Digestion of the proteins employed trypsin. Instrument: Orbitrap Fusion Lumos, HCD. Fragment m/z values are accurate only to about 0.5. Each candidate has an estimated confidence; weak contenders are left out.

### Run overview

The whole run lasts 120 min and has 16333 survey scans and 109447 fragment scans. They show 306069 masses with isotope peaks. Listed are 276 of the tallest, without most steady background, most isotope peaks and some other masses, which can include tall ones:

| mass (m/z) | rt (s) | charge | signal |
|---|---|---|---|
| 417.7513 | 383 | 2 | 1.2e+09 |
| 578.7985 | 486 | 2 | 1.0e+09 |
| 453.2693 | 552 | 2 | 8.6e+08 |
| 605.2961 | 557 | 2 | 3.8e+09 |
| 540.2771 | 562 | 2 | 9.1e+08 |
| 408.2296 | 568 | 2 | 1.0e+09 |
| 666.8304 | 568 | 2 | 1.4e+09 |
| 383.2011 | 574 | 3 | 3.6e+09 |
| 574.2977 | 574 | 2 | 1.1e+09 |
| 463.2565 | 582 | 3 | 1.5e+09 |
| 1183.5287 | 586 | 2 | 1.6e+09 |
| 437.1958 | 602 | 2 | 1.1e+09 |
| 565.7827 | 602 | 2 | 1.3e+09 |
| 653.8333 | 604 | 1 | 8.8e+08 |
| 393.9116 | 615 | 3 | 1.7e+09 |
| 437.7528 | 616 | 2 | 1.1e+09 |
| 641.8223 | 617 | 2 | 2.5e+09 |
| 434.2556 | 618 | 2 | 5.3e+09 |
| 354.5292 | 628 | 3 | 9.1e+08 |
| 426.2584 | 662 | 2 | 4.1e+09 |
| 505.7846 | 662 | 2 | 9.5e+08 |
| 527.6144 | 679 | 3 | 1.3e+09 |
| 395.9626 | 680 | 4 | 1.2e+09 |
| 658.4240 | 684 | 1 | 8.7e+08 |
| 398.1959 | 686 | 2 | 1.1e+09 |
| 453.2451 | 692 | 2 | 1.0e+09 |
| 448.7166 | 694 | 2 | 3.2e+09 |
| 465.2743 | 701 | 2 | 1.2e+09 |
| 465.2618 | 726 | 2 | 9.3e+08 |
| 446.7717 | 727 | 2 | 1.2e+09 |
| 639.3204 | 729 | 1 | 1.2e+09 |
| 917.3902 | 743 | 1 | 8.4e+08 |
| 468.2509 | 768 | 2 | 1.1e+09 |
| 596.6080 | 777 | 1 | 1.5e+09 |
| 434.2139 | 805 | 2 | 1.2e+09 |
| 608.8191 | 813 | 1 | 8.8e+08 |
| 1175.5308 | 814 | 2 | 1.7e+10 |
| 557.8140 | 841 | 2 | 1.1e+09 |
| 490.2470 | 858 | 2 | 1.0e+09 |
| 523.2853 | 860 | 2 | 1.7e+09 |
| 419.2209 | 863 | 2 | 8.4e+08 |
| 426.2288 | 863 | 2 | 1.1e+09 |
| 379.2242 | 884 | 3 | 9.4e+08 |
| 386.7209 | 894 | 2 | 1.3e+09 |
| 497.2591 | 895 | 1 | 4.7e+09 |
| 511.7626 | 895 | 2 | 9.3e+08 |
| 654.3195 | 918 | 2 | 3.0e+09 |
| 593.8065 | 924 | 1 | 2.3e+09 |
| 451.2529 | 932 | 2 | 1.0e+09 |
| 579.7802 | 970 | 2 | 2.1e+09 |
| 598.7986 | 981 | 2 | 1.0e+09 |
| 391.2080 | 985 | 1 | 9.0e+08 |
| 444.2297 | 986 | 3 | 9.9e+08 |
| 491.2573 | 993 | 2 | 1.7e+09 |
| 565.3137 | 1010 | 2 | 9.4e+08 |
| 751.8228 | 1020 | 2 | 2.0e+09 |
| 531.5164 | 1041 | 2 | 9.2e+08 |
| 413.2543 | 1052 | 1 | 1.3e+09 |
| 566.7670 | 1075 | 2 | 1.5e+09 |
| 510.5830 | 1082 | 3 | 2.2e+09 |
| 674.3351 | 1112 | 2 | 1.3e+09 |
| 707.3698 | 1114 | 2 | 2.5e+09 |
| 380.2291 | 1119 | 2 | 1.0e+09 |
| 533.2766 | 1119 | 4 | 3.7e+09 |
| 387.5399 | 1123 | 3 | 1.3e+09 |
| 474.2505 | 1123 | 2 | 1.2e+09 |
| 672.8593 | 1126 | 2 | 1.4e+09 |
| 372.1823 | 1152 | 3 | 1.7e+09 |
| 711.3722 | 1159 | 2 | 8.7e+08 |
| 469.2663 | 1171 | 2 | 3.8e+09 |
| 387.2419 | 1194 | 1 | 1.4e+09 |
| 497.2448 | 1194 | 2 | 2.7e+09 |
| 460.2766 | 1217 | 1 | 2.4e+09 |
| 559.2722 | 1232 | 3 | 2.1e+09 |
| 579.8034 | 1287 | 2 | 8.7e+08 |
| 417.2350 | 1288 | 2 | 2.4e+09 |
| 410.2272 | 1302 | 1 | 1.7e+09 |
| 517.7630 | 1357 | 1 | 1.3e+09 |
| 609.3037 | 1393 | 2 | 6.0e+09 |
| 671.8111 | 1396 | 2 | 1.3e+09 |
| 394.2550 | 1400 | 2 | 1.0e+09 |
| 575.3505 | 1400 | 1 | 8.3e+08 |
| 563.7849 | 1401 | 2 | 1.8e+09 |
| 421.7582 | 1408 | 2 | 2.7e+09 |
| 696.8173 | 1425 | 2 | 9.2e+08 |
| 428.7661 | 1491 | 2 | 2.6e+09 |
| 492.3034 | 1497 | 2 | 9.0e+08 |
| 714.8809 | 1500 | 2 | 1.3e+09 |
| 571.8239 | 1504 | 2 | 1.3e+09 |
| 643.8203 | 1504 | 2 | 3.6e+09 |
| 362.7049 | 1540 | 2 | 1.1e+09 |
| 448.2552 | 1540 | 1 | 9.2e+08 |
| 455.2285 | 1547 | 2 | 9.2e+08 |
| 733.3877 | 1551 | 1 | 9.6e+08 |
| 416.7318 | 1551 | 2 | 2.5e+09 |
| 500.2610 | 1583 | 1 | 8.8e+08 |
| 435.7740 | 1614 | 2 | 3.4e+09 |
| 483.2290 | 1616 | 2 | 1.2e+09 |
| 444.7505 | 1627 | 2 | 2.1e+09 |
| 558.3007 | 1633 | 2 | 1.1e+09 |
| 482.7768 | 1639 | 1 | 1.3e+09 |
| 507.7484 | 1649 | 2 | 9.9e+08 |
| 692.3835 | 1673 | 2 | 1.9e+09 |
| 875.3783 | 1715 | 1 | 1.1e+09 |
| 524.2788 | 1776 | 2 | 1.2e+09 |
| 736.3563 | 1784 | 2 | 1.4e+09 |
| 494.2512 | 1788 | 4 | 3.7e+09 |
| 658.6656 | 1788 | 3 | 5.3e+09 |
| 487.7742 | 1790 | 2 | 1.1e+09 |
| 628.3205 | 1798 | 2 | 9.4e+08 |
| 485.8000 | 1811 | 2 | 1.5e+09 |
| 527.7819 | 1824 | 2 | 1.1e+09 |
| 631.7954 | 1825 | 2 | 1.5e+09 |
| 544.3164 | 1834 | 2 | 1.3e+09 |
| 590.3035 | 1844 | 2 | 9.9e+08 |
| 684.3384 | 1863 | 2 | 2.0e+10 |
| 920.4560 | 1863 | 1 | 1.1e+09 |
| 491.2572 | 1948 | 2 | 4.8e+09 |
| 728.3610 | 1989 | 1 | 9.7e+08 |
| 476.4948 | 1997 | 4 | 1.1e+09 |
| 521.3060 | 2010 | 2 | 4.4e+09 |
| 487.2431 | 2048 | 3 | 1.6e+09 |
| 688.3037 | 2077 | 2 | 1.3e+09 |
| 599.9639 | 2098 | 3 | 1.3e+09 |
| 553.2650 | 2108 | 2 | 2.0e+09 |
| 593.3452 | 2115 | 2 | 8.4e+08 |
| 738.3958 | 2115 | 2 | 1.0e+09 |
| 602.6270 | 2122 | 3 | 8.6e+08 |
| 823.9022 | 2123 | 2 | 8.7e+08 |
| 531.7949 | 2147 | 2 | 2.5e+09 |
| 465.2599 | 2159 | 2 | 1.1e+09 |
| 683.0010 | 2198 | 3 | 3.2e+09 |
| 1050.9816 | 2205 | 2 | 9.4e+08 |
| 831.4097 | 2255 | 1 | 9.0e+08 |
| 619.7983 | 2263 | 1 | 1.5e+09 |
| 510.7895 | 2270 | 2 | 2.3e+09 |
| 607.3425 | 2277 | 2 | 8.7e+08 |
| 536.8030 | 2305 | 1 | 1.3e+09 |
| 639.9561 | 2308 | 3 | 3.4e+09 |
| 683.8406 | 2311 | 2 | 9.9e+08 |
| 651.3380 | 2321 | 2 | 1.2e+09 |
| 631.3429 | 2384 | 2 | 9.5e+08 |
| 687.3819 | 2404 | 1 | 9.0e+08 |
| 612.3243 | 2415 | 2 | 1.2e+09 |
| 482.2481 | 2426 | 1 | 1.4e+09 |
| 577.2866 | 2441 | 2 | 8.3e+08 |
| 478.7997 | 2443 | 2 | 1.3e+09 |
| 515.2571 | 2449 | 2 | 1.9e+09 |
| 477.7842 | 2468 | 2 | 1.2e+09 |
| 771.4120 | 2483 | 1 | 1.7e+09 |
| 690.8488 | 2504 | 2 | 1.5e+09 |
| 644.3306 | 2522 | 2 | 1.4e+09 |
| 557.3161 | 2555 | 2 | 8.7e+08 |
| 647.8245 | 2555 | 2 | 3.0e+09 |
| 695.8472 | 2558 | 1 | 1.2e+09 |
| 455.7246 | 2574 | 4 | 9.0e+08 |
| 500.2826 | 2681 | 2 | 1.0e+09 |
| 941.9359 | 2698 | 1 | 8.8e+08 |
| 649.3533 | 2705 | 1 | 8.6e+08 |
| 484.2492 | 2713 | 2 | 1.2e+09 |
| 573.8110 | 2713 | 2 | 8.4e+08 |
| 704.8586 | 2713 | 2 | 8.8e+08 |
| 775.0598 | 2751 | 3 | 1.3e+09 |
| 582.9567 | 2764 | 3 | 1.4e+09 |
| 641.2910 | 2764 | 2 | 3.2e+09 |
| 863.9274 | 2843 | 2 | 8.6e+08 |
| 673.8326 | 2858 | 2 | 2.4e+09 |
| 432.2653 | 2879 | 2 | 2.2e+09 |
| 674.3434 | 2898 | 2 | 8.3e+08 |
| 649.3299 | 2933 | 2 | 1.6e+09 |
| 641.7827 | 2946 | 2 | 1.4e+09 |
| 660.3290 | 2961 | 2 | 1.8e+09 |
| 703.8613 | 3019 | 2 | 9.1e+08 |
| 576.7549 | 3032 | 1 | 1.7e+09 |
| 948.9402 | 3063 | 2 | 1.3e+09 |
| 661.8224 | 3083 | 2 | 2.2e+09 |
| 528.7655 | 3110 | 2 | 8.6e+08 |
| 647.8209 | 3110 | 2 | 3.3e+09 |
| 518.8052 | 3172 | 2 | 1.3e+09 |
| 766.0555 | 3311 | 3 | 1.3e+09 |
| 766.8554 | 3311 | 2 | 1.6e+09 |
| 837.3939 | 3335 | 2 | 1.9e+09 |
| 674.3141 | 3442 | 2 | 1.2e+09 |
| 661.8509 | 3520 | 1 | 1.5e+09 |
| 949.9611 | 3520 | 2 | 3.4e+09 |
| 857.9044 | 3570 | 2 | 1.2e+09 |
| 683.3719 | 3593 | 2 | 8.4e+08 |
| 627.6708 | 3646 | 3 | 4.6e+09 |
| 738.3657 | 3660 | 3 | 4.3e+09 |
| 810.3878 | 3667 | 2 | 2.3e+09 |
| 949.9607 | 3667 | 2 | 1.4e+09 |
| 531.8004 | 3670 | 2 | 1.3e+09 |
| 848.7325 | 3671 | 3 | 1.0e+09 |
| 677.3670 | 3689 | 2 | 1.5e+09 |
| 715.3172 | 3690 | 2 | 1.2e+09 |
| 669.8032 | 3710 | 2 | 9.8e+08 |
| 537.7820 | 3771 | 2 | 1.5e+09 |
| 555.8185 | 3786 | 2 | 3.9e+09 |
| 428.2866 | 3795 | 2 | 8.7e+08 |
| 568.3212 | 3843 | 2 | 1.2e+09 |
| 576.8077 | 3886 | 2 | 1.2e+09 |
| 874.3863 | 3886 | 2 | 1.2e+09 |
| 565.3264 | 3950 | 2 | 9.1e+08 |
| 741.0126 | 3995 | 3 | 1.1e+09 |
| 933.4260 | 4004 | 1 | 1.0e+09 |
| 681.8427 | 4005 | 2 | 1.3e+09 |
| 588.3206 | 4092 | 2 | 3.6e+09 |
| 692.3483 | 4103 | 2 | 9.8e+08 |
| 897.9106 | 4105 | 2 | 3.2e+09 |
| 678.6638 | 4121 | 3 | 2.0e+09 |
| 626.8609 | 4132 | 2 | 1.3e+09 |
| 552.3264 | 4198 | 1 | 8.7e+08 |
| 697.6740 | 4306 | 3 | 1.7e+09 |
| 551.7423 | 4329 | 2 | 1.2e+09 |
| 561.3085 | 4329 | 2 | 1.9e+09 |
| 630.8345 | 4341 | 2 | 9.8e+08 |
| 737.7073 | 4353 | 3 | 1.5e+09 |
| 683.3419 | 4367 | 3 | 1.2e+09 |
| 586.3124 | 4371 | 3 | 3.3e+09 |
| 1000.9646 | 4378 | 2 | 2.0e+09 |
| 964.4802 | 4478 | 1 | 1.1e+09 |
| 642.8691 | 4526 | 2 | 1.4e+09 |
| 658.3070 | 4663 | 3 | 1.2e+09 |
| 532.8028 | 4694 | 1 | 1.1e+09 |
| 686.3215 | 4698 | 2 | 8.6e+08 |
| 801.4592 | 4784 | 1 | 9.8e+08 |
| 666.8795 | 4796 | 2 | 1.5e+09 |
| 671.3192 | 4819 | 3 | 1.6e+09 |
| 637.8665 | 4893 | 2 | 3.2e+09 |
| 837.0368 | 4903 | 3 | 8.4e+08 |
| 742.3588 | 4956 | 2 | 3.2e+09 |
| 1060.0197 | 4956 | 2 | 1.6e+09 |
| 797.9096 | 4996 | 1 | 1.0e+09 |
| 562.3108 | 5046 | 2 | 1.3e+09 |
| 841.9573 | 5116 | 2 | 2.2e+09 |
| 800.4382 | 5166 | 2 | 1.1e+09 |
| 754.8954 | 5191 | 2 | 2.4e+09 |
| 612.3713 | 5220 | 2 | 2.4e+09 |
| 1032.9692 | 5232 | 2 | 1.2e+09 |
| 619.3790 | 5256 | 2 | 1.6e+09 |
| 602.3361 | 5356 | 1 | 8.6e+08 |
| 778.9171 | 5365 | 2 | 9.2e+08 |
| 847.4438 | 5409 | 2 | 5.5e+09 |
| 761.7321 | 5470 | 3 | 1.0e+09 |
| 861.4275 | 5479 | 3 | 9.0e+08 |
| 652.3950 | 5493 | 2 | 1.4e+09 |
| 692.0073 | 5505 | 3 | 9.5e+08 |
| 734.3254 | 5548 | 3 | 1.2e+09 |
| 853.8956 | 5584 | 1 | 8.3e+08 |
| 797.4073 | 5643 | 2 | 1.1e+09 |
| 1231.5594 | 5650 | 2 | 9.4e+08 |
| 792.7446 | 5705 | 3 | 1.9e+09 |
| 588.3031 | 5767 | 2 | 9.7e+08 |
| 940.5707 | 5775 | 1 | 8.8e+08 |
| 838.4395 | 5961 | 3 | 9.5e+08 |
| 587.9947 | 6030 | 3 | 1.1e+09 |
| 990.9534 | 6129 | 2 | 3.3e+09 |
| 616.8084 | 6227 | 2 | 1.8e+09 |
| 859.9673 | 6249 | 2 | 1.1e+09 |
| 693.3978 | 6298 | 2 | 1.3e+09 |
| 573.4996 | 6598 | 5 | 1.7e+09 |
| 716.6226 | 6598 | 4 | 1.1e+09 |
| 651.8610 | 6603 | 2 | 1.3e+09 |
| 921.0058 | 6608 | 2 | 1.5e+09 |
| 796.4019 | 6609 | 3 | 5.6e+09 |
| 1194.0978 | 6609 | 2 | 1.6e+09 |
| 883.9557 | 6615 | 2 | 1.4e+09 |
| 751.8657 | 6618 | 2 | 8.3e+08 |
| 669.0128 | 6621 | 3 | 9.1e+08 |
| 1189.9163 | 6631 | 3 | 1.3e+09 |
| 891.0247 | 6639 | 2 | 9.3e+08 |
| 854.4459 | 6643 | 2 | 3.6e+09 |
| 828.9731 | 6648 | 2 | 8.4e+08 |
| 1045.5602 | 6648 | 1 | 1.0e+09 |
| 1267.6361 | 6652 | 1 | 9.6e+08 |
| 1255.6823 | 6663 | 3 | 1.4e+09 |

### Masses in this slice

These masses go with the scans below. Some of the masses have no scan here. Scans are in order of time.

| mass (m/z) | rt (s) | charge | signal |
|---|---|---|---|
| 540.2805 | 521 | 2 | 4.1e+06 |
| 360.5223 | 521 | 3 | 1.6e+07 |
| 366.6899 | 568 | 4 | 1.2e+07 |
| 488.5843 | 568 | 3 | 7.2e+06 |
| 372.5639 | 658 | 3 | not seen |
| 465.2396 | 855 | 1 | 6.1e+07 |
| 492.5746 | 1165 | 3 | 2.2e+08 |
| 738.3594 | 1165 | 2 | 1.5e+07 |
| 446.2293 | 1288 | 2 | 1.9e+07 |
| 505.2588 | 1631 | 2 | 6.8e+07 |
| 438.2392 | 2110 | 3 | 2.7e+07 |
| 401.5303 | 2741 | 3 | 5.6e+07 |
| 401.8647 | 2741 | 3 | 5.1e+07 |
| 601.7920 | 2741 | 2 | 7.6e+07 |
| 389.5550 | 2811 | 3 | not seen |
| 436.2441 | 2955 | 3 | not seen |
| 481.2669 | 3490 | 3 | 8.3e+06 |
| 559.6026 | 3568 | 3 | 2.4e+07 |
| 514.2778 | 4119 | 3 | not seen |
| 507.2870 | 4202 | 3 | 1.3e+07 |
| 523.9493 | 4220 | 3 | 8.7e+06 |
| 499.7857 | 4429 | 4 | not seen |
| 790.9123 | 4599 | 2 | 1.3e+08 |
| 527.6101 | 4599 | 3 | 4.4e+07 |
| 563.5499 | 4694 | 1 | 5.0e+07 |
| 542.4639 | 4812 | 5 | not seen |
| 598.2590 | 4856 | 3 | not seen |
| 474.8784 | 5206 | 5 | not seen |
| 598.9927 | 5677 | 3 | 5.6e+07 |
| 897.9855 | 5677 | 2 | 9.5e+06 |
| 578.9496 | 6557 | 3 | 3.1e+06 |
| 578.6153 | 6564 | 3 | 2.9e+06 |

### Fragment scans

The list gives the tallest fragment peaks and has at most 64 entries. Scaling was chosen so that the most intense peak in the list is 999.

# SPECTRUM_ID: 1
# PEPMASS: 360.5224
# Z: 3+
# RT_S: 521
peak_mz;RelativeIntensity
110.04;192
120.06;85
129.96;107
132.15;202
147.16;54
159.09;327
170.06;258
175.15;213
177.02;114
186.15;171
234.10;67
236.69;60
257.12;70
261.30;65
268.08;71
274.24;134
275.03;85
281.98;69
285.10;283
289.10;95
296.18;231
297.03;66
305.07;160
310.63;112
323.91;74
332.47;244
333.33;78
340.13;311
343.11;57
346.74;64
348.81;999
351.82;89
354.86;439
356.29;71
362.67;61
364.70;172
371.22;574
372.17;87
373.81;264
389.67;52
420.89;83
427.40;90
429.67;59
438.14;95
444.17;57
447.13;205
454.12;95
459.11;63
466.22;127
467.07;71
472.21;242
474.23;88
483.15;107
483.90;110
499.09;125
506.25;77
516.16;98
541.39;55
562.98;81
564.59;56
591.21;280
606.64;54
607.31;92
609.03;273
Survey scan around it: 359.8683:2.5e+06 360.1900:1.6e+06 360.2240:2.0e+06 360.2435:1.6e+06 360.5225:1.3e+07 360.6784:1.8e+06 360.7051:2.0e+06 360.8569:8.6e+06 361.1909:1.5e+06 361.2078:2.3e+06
Assignments:
175.15  y1+
274.24  y2+
371.22  y3+
472.21  y4+
373.81  y6++
447.13  y7++
257.12  y2-NH3+
305.07  y5++ or b4++
110.04  imm(H)
120.06  imm(F)
159.09  imm(W)
372.17  y3+ isotope
Candidates:
  WFHHTPVR 0.99

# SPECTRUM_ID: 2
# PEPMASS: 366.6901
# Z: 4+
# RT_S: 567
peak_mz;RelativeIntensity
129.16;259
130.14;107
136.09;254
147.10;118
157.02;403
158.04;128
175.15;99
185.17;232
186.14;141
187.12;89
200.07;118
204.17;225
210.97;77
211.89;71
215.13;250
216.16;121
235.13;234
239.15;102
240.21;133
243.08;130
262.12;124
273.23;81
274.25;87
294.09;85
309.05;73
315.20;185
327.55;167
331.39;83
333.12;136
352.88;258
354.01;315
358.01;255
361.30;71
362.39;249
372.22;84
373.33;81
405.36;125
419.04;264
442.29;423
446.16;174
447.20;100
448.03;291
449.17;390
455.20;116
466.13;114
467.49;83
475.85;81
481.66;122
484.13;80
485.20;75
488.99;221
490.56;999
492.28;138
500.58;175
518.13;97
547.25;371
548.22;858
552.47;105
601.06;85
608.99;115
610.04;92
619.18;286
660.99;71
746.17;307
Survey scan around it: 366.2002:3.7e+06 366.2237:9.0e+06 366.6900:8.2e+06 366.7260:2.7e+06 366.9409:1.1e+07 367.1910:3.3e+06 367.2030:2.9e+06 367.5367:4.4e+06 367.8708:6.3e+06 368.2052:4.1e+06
Assignments:
147.10  y1+
204.17  y2+
333.12  y3+
446.16  y4+
746.17  y6+
442.29  y7++
490.56  y8++
547.25  y9++
484.13  b4+
354.01  b3-NH3+
466.13  b4-H2O+
362.39  p-H2O++++
136.09  imm(Y)
Candidates:
  QQNIPHHYLEGK 0.99

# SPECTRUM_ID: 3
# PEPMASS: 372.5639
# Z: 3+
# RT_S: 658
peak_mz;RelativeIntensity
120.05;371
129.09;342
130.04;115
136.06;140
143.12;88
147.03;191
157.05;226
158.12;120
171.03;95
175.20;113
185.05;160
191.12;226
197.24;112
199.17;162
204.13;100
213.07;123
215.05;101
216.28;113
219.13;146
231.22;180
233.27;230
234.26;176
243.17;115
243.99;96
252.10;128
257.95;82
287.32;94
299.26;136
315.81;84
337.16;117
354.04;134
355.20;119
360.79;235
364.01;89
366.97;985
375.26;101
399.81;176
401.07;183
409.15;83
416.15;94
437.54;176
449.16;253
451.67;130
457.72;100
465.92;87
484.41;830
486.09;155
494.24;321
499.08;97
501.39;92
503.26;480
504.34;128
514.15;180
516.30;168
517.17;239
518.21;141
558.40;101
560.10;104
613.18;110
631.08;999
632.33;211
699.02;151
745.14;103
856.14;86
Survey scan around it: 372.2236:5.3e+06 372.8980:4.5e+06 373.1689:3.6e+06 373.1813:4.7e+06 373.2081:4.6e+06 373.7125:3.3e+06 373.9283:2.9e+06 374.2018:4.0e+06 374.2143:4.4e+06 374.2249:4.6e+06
Assignments:
147.03  y1+
416.15  y3+
503.26  y4+
252.10  y4++
632.33  y5+
494.24  y8++
484.41  b4+
613.18  b5+
129.09  y1-H2O+
504.34  y4+ isotope
Candidates:
  KLEIESLRK 0.95

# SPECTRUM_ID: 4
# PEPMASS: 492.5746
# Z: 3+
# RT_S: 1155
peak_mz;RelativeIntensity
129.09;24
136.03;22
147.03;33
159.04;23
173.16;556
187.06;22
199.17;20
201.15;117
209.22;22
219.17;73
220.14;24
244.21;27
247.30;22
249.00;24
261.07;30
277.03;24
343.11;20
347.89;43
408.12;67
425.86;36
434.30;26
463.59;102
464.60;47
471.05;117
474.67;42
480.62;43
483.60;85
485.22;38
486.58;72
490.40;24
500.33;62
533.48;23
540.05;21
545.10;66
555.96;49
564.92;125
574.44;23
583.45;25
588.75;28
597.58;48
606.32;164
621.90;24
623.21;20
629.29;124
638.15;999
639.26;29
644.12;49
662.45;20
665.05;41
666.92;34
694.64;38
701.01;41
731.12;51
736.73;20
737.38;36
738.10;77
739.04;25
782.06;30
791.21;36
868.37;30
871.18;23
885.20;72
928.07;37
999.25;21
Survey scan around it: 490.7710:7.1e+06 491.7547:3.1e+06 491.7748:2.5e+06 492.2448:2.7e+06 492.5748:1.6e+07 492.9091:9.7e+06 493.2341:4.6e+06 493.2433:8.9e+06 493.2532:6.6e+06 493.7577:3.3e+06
Assignments:
147.03  y1+
261.07  y2+
408.12  y3+
545.10  y4+
644.12  y5+
791.21  y6+
999.25  y8+
500.33  y8++
564.92  y9++
638.15  y10++
694.64  y11++
463.59  y11+++
201.15  b2+
347.89  b3+
629.29  y10-H2O++
173.16  a2+
Candidates:
  SIM[Oxidation]EAHFVHFNK 0.99

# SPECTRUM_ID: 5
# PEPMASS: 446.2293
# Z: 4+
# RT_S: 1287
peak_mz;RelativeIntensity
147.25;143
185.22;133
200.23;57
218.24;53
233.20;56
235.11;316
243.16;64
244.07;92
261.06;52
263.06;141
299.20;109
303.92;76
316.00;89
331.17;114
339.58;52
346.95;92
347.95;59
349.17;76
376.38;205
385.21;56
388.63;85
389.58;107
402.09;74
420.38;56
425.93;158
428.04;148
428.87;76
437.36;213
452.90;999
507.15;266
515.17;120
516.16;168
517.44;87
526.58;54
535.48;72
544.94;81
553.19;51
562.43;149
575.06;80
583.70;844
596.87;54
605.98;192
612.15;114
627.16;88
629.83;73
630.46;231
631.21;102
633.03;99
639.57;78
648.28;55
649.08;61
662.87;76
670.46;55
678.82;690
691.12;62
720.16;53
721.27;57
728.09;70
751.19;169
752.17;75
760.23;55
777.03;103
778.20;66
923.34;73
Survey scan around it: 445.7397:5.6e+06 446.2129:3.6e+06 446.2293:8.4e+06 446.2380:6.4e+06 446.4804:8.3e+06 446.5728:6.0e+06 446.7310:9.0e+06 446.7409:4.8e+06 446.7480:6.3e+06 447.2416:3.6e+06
Assignments:
147.25  y1+
218.24  y2+
331.17  y3+
299.20  y5++
376.38  y7++
630.46  y12++
678.82  y13++
452.90  y13+++
760.23  y14++
263.06  b2+
516.16  b9++
235.11  a2+
507.15  b9-H2O++ or y14+++
Candidates:
  VYYPGLNSHPGHEIAK 0.95

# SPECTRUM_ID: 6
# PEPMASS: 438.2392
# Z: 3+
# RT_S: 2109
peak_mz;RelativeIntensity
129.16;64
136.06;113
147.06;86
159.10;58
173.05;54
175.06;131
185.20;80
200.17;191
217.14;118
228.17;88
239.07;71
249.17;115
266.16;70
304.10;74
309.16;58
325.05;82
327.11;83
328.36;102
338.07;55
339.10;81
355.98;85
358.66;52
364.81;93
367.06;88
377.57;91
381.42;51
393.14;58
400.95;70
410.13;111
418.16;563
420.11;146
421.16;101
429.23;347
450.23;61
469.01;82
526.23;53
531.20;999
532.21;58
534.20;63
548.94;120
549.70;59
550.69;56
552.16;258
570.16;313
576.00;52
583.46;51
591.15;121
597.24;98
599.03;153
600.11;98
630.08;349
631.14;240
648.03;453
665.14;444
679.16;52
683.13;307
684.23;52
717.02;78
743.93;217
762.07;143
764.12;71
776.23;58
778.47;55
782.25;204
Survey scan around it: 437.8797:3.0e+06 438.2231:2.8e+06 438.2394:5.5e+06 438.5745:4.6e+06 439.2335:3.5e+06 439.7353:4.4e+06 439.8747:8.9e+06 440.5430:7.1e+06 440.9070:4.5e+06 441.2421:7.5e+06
Assignments:
175.06  y1+
304.10  y2+
418.16  y3+
531.20  y4+
266.16  y4++
630.08  y5+
591.15  y10++
355.98  b3+
469.01  b4+
683.13  b6+
782.25  b7+
338.07  b3-H2O+
552.16  b5-H2O+
570.16  b5+ or b10++
532.21  y4+ isotope
684.23  b6+ isotope
Candidates:
  MSHITIVLNER 0.99

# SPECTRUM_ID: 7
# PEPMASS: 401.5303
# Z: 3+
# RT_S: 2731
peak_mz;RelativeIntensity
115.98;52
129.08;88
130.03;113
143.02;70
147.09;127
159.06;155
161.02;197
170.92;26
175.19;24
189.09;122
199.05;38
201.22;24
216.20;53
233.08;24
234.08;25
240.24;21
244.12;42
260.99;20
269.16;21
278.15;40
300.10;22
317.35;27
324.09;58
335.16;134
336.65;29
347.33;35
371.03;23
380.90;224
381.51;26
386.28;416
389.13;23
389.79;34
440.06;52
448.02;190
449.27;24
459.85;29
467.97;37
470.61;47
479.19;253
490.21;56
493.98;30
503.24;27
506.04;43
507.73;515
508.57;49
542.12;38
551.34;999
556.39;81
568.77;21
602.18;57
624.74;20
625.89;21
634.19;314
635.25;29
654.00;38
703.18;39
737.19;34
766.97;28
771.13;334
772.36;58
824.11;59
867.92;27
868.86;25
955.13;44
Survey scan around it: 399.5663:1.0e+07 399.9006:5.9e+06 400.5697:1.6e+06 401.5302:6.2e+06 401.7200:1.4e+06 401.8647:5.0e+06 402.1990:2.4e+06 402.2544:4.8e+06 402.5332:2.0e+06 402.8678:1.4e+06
Assignments:
147.09  y1+
278.15  y2+
335.16  y3+
448.02  y4+
634.19  y5+
771.13  y6+
386.28  y6++
479.19  y7++
507.73  y8++
551.34  y9++
189.09  b2+
129.08  y1-H2O+
130.03  y1-NH3+
161.02  a2+
159.06  imm(W)
635.25  y5+ isotope
Candidates:
  TSGWHWLGMK 0.99

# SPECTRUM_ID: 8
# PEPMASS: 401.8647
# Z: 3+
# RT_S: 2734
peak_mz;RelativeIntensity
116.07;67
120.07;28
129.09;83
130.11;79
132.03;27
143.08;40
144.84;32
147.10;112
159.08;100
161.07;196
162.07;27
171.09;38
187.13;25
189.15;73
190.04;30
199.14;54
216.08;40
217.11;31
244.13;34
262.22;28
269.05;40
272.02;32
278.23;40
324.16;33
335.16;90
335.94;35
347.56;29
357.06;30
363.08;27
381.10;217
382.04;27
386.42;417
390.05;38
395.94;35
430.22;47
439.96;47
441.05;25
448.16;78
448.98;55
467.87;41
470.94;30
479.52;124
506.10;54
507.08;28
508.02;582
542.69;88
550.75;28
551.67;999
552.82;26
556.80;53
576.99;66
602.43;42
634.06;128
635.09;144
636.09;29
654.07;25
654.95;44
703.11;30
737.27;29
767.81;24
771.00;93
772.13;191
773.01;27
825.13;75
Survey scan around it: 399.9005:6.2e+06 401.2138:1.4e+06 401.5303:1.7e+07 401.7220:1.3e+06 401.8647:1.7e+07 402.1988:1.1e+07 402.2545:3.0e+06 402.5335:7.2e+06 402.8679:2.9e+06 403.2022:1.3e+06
Assignments:
147.10  y1+
278.23  y2+
335.16  y3+
448.16  y4+
634.06  y5+
386.42  y6++
479.52  y7++
508.02  y8++
551.67  y9++
189.15  b2+
129.09  y1-H2O+
161.07  a2+
542.69  y9-NH3++ or y9-H2O++
159.08  imm(W)
Candidates:
  TSGWHWLGMK via the M+1 peak 0.99

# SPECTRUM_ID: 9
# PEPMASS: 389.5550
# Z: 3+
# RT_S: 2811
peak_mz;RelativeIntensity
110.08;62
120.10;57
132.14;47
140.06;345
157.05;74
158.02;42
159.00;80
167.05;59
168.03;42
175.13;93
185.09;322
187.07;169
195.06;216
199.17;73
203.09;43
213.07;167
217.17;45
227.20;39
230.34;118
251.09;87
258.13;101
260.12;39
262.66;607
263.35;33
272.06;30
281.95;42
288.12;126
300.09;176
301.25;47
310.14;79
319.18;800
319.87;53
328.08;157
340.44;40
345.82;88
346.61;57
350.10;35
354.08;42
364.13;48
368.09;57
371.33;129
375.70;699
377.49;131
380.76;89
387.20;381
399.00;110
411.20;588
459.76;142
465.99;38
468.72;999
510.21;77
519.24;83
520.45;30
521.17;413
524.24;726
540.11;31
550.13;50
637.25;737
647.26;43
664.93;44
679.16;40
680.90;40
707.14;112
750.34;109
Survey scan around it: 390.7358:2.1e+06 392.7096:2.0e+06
Assignments:
175.13  y1+
288.12  y2+
387.20  y3+
524.24  y4+
262.66  y4++
637.25  y5+
319.18  y5++
750.34  y6+
375.70  y6++
251.09  y6+++
411.20  y7++
468.72  y8++
519.24  y9++
157.05  y1-H2O+
459.76  y8-H2O++
328.08  b3-H2O+
399.00  b4-H2O+
203.09  a2+
213.07  b2-H2O+ or y5+++
110.08  imm(H)
Candidates:
  ETDAIIHVLR 0.50
  ETDAILHVLR 0.50

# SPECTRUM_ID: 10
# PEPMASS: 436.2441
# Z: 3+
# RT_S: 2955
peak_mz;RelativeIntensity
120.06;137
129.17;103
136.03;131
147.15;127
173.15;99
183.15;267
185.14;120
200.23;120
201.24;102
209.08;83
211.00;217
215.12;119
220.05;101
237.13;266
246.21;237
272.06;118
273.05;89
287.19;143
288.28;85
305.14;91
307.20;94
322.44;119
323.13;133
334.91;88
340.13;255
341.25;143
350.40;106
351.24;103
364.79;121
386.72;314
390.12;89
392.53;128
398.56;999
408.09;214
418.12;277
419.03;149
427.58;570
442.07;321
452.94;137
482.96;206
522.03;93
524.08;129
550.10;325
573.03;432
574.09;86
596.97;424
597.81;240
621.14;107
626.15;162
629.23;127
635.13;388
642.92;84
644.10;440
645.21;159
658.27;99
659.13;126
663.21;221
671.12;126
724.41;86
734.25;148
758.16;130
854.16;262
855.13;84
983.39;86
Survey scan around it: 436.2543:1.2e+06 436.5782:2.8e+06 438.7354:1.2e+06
Assignments:
442.07  y4+
573.03  y5+
287.19  y5++
644.10  y6+
322.44  y6++
427.58  y8++
983.39  y9+
596.97  y11++
398.56  y11+++
211.00  b2+
550.10  b5+
663.21  b6+
734.25  b7+
574.09  y5+ isotope
Candidates:
  LPIEPLAMTGHK 0.99

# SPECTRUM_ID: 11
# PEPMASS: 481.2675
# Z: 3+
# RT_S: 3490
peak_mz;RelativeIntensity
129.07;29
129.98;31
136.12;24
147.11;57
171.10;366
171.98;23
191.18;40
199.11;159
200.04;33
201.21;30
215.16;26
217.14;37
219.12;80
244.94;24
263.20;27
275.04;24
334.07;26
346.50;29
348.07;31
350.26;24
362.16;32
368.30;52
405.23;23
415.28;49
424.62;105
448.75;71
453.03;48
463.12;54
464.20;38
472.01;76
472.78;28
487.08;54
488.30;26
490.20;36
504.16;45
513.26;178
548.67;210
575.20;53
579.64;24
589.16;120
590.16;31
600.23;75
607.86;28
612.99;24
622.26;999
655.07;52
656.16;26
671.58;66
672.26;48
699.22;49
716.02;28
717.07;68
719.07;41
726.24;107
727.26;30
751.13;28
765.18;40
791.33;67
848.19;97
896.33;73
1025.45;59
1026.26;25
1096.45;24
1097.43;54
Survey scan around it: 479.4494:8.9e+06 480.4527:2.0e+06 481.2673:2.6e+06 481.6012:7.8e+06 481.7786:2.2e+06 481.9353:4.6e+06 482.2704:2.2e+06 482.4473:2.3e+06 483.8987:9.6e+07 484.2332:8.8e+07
Assignments:
147.11  y1+
589.16  y5+
726.24  y6+
896.33  y8+
448.75  y8++
1025.45  y9+
513.26  y9++
1096.45  y10+
548.67  y10++
622.26  y11++
199.11  b2+
171.10  a2+
590.16  y5+ isotope
727.26  y6+ isotope
1026.26  y9+ isotope
Candidates:
  VVFAEGIHPTMLK 0.99

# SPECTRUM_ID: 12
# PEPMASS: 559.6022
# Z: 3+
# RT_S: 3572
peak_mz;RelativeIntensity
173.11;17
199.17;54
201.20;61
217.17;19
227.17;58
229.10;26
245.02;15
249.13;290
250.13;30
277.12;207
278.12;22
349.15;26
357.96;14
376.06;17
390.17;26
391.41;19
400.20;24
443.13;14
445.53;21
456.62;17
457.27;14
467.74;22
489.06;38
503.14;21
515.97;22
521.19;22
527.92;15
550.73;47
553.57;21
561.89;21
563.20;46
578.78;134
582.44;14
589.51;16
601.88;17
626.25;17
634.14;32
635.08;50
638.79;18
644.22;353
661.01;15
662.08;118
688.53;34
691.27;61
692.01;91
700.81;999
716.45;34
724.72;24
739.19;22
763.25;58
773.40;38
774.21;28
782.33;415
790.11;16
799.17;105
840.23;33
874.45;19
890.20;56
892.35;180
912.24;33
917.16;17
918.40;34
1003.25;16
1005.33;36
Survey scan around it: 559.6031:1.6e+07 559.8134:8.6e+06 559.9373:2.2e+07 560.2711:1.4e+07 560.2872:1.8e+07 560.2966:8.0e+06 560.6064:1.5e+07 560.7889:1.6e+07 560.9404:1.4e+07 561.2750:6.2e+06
Assignments:
349.15  y3+
662.08  y6+
799.17  y7+
400.20  y7++
912.24  y8+
578.78  y10++
644.22  y11++
700.81  y12++
782.33  y13++
277.12  b2+
390.17  b3+
503.14  b4-H2O+
249.13  a2+
692.01  y12-H2O++ or y12-NH3++
Candidates:
  IYLMDEIHTPDSSR 0.99

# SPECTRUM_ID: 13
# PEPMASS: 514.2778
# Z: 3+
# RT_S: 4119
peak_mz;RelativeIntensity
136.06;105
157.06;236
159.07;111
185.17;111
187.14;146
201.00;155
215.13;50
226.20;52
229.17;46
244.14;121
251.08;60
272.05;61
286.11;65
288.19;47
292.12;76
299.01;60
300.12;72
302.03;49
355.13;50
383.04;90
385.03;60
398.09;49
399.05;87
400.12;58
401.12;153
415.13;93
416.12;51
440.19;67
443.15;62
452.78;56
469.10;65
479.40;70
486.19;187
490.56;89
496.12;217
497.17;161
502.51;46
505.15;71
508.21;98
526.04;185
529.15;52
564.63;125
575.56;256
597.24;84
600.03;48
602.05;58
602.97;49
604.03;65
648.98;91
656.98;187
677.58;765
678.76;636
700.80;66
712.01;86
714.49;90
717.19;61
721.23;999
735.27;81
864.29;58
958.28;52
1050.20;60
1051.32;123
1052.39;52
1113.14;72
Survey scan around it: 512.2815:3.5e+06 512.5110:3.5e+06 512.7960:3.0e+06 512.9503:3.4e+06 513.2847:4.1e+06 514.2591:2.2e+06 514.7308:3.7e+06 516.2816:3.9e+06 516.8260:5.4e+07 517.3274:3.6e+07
Assignments:
526.04  y9++
575.56  y10++
648.98  y11++
677.58  y12++
721.23  y13++
187.14  b2+
244.14  b3+
714.49  y6-NH3+
712.01  y13-H2O++
226.20  b3-H2O+
159.07  a2+
508.21  p-H2O+++
Candidates:
  VSGFVGDFTVDIRK via the M+1 peak 0.99

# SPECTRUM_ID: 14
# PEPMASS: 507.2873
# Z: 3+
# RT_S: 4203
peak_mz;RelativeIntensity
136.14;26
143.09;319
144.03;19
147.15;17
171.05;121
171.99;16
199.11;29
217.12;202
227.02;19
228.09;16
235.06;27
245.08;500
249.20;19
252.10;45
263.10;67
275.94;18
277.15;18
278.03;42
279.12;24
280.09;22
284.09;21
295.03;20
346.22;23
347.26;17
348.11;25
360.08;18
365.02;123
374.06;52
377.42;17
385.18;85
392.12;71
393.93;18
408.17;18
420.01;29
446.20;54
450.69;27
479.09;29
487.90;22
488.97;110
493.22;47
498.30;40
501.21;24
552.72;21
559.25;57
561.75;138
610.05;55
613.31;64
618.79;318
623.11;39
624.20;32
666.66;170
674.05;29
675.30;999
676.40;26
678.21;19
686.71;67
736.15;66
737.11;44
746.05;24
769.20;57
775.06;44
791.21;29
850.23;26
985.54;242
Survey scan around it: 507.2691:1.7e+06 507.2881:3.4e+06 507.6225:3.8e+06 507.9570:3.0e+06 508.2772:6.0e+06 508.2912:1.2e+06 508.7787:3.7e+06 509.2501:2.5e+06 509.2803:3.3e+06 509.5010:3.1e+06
Assignments:
446.20  y4+
559.25  y5+
985.54  y9+
493.22  y9++
561.75  y10++
618.79  y11++
675.30  y12++
171.05  b2+
284.09  b3+
365.02  b7-NH3++
143.09  a2+
666.66  y12-H2O++ or y12-NH3++
Candidates:
  GLLNHPLTDIGLEK 0.99

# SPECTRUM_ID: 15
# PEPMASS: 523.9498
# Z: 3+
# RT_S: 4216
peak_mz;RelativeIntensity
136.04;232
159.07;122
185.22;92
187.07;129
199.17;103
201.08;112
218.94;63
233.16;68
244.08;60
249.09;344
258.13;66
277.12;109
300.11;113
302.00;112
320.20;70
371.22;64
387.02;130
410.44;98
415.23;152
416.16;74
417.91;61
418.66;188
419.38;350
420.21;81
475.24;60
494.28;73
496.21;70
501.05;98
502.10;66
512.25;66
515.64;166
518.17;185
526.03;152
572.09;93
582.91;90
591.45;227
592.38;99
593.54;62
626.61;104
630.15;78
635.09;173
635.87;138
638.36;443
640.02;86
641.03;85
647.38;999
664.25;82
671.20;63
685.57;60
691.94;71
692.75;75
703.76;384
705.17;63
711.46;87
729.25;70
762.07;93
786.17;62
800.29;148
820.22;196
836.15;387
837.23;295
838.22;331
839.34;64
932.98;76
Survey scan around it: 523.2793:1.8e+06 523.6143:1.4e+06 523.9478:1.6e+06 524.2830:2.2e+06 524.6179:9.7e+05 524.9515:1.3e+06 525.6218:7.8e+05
Assignments:
836.15  y8+
418.66  y8++
475.24  y9++
526.03  y10++
591.45  y11++
635.09  y12++
187.07  b2+
300.11  b3+
387.02  b4+
518.17  b5+
415.23  b8++
572.09  b12++
159.07  a2+
Candidates:
  DALSMTIPVGTGIHR via the M+2 peak 0.99

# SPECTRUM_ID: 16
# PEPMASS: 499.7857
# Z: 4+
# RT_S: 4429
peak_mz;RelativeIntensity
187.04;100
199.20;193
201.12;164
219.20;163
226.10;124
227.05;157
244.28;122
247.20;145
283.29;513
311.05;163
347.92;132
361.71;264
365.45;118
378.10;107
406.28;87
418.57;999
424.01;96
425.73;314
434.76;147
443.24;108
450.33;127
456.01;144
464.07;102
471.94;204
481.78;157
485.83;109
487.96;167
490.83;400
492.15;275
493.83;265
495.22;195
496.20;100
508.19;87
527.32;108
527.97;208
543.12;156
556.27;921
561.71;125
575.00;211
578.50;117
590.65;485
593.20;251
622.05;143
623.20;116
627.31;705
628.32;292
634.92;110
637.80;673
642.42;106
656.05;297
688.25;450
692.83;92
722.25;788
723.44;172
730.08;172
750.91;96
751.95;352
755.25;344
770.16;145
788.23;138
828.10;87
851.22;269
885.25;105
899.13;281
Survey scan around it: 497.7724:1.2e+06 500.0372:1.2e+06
Assignments:
543.12  y5+
656.05  y6+
755.25  y7+
492.15  y9++
527.97  y10++
556.27  y11++
637.80  y12++
425.73  y12+++
590.65  y16+++
227.05  b2+
593.20  b5+
722.25  b6+
361.71  b6++
443.24  b7++
885.25  b7+ or y16++
495.22  p-H2O++++
723.44  b6+ isotope
Candidates:
  LIRPIEYGADIVIHSATK 0.99

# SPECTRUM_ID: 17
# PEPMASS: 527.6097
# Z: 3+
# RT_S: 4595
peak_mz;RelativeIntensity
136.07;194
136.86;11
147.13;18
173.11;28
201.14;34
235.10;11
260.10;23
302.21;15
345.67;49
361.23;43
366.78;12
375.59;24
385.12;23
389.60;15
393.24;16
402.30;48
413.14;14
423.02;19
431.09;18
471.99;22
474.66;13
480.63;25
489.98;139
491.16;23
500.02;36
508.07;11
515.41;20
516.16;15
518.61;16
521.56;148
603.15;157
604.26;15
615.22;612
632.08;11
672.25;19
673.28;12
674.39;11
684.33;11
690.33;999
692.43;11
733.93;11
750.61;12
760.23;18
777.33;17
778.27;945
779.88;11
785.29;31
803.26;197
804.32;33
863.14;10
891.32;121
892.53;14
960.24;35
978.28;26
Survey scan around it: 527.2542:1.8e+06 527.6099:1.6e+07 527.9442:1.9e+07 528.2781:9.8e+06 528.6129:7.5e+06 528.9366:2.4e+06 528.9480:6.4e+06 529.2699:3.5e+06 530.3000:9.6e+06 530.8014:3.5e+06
Assignments:
260.10  y2+
361.23  y3+
603.15  y5+
690.33  y6+
345.67  y6++
803.26  y7+
402.30  y7++
385.12  b3+
500.02  b4+
615.22  b5+
778.27  b6+
891.32  b7+
978.28  b8+
785.29  y7-H2O+
480.63  b8-H2O++
489.98  b8++ or y4+
521.56  p-H2O+++
136.07  imm(Y)
604.26  y5+ isotope
804.32  y7+ isotope
Candidates:
  RDIDDYLSLETLK 0.99

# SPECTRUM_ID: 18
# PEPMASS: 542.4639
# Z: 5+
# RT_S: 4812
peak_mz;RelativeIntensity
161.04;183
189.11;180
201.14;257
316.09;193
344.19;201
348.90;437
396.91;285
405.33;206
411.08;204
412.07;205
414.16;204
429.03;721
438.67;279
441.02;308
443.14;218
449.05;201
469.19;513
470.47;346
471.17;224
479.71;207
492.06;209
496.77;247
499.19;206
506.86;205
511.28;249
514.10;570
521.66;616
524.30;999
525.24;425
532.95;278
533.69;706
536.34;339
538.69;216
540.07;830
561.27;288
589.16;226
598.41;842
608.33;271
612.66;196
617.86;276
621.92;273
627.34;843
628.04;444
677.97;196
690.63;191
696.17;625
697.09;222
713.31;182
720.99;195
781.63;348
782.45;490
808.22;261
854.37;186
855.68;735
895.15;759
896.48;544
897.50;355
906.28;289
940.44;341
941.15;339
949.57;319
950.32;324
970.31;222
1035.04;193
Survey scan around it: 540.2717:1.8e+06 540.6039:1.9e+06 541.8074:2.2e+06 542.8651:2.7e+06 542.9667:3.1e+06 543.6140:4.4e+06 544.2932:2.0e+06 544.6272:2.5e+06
Assignments:
412.07  y4+
469.19  y5+
540.07  y6+
696.17  y8+
405.33  y9++
896.48  y10+
499.19  y11++
781.63  b12++
521.66  b12+++
855.68  b13++
906.28  b14++
949.57  b15++
429.03  a3+
538.69  p-H2O^5
697.09  y8+ isotope
897.50  y10+ isotope
Candidates:
  RYHEFLGHFMEDFTSIGVAGAHGK via the M+2 peak 0.90

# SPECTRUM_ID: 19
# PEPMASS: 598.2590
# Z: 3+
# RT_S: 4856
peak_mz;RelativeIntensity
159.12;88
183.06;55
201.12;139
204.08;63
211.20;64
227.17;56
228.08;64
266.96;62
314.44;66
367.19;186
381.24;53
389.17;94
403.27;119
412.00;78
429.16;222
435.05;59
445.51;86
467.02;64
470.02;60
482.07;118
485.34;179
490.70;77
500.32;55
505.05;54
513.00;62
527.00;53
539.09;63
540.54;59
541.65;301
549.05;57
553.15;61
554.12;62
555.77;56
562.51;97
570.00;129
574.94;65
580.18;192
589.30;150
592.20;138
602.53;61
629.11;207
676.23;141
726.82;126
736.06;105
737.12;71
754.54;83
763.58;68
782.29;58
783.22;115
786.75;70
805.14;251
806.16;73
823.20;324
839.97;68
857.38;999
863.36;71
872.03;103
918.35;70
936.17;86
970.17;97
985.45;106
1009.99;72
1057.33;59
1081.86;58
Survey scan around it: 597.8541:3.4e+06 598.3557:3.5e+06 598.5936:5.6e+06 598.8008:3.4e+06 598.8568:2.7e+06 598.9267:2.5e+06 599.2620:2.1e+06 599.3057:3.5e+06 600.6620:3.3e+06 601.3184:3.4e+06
Assignments:
204.08  y2+
367.19  y3+
482.07  y4+
629.11  y5+
857.38  y6+
429.16  y6++
970.17  y7+
1057.33  y8+
266.96  b2+
435.05  b4+
736.06  b6+
823.20  b7+
412.00  b7++
936.17  b8+
805.14  b7-H2O+
403.27  b7-H2O++
918.35  b8-H2O+
592.20  p-H2O+++
159.12  imm(W)
806.16  b7-H2O+ isotope
Candidates:
  EHPAWDSLC[Nethylmaleimide]FDYGK 0.99

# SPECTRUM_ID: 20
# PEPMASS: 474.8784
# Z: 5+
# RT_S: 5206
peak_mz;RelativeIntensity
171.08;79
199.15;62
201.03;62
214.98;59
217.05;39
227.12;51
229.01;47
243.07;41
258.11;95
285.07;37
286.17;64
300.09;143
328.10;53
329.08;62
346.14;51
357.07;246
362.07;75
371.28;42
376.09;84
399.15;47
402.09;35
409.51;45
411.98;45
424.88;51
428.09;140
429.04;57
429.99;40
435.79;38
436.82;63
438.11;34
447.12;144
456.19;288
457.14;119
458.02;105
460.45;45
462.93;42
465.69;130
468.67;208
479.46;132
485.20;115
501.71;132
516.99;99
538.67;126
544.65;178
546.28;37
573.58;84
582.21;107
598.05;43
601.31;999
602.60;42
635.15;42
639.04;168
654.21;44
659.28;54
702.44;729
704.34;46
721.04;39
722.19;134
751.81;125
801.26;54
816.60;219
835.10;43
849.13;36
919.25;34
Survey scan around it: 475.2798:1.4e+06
Assignments:
485.20  y4+
702.44  y12++
468.67  y12+++
501.71  y13+++
816.60  y14++
544.65  y14+++
639.04  y17+++
286.17  b3+
357.07  b4+
456.19  b5+
601.31  b12++
438.11  b5-H2O+
428.09  a5+
258.11  a3+ or y2-NH3+
751.81  y13++ or y21-H2O+++
457.14  b5+ isotope
Candidates:
  VGEAVIGLEVPHAHIHLIPIQK 0.99

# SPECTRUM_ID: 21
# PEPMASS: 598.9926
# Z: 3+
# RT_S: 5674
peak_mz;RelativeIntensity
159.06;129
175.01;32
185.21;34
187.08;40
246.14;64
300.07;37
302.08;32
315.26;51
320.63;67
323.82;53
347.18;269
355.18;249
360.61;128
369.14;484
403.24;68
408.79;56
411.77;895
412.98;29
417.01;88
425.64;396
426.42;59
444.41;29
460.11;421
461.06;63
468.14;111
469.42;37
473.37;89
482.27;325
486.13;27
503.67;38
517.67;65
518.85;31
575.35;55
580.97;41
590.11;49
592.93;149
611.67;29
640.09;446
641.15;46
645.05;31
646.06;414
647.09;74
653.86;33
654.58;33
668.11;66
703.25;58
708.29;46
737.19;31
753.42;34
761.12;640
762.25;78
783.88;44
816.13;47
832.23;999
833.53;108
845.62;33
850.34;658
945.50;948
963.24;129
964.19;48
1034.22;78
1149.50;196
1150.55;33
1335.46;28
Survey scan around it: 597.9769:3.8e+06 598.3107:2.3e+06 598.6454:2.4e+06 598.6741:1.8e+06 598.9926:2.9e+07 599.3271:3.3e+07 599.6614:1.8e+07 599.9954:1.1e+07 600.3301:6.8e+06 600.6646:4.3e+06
Assignments:
175.01  y1+
246.14  y2+
347.18  y3+
460.11  y4+
646.06  y5+
761.12  y6+
832.23  y7+
945.50  y8+
640.09  b6+
320.63  b6++
737.19  b7+
369.14  b7++
850.34  b8+
425.64  b8++
963.24  b9+
482.27  b9++
1034.22  b10+
517.67  b10++
1149.50  b11+
575.35  b11++
1335.46  b12+
668.11  b12++
473.37  y8++ or b9-H2O++
592.93  p-H2O+++
159.06  imm(W)
461.06  y4+ isotope
641.15  b6+ isotope
647.09  y5+ isotope
762.25  y6+ isotope
964.19  b9+ isotope
1150.55  b11+ isotope
Candidates:
  FLAHGNPLLADWITAR 0.99

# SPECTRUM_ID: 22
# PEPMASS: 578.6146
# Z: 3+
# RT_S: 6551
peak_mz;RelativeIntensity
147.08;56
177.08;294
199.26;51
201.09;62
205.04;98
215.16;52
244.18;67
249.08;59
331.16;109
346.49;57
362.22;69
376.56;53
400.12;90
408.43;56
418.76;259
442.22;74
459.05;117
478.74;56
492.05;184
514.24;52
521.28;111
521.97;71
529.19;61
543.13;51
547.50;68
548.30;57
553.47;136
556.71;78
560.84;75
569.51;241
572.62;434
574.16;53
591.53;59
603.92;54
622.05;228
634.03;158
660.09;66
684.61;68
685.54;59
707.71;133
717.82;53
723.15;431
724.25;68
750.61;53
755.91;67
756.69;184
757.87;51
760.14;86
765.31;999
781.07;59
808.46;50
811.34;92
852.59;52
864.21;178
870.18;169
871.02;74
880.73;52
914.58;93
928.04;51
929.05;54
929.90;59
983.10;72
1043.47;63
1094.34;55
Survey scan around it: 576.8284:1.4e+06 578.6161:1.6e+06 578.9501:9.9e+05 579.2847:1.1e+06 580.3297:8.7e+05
Assignments:
147.08  y1+
244.18  y2+
331.16  y3+
459.05  y4+
622.05  y5+
723.15  y6+
870.18  y7+
492.05  y8++
634.03  y10++
707.71  y11++
765.31  y12++
205.04  b2+
864.21  b7+
1094.34  b9-H2O+
177.08  a2+
756.69  y12-NH3++ or y12-H2O++
572.62  p-H2O+++
724.25  y6+ isotope
871.02  y7+ isotope
Candidates:
  GFDFHFLFTYQSPK 0.99

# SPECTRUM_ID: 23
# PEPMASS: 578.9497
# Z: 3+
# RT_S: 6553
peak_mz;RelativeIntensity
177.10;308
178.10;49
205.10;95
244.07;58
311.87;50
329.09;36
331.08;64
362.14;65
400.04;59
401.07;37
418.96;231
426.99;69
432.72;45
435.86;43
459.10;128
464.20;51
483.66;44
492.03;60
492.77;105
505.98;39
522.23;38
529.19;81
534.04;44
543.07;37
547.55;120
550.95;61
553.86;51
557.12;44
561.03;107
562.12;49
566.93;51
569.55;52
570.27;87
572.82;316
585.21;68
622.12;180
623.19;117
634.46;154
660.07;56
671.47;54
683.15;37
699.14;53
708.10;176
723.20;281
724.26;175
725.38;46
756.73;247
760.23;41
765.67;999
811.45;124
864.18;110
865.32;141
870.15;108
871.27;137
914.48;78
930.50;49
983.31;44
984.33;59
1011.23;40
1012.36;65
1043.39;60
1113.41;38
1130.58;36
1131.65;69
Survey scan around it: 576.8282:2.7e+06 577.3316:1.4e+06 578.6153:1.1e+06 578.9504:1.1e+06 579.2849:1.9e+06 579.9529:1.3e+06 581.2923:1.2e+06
Assignments:
244.07  y2+
331.08  y3+
459.10  y4+
622.12  y5+
723.20  y6+
362.14  y6++
870.15  y7+
435.86  y7++
983.31  y8+
492.03  y8++
1130.58  y9+
634.46  y10++
708.10  y11++
765.67  y12++
205.10  b2+
864.18  b7+
432.72  b7++
1011.23  b8+
547.55  b9-H2O++
177.10  a2+
756.73  y12-NH3++ or y12-H2O++
572.82  p-H2O+++
Candidates:
  GFDFHFLFTYQSPK via the M+1 peak 0.99

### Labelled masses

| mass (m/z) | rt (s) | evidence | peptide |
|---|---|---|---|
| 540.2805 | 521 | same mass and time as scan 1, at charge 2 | WFHHTPVR |
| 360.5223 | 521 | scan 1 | WFHHTPVR |
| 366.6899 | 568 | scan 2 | QQNIPHHYLEGK |
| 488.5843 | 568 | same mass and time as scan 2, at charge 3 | QQNIPHHYLEGK |
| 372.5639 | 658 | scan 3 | KLEIESLRK |
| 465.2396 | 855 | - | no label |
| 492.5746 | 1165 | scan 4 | SIM[Oxidation]EAHFVHFNK |
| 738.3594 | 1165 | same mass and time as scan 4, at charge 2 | SIM[Oxidation]EAHFVHFNK |
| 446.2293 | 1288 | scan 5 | VYYPGLNSHPGHEIAK |
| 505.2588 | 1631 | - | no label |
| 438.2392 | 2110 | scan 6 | MSHITIVLNER |
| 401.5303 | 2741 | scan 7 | TSGWHWLGMK |
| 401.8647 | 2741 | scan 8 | TSGWHWLGMK via the M+1 peak |
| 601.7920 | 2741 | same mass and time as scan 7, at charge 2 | TSGWHWLGMK |
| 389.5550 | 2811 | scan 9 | ETDAIIHVLR (I or L uncertain) |
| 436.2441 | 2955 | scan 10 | LPIEPLAMTGHK |
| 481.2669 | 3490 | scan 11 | VVFAEGIHPTMLK |
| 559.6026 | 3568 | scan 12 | IYLMDEIHTPDSSR |
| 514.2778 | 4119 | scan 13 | VSGFVGDFTVDIRK via the M+1 peak |
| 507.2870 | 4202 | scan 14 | GLLNHPLTDIGLEK |
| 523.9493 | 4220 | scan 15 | DALSMTIPVGTGIHR via the M+2 peak |
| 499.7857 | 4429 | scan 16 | LIRPIEYGADIVIHSATK |
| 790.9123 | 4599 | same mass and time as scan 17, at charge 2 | RDIDDYLSLETLK |
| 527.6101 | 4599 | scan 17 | RDIDDYLSLETLK |
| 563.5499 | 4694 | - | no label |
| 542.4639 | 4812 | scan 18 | RYHEFLGHFMEDFTSIGVAGAHGK via the M+2 peak |
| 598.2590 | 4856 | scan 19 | EHPAWDSLC[Nethylmaleimide]FDYGK |
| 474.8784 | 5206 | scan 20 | VGEAVIGLEVPHAHIHLIPIQK |
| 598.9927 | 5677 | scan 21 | FLAHGNPLLADWITAR |
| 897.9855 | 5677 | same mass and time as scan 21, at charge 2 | FLAHGNPLLADWITAR |
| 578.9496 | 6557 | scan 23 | GFDFHFLFTYQSPK via the M+1 peak |
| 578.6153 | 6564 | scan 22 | GFDFHFLFTYQSPK |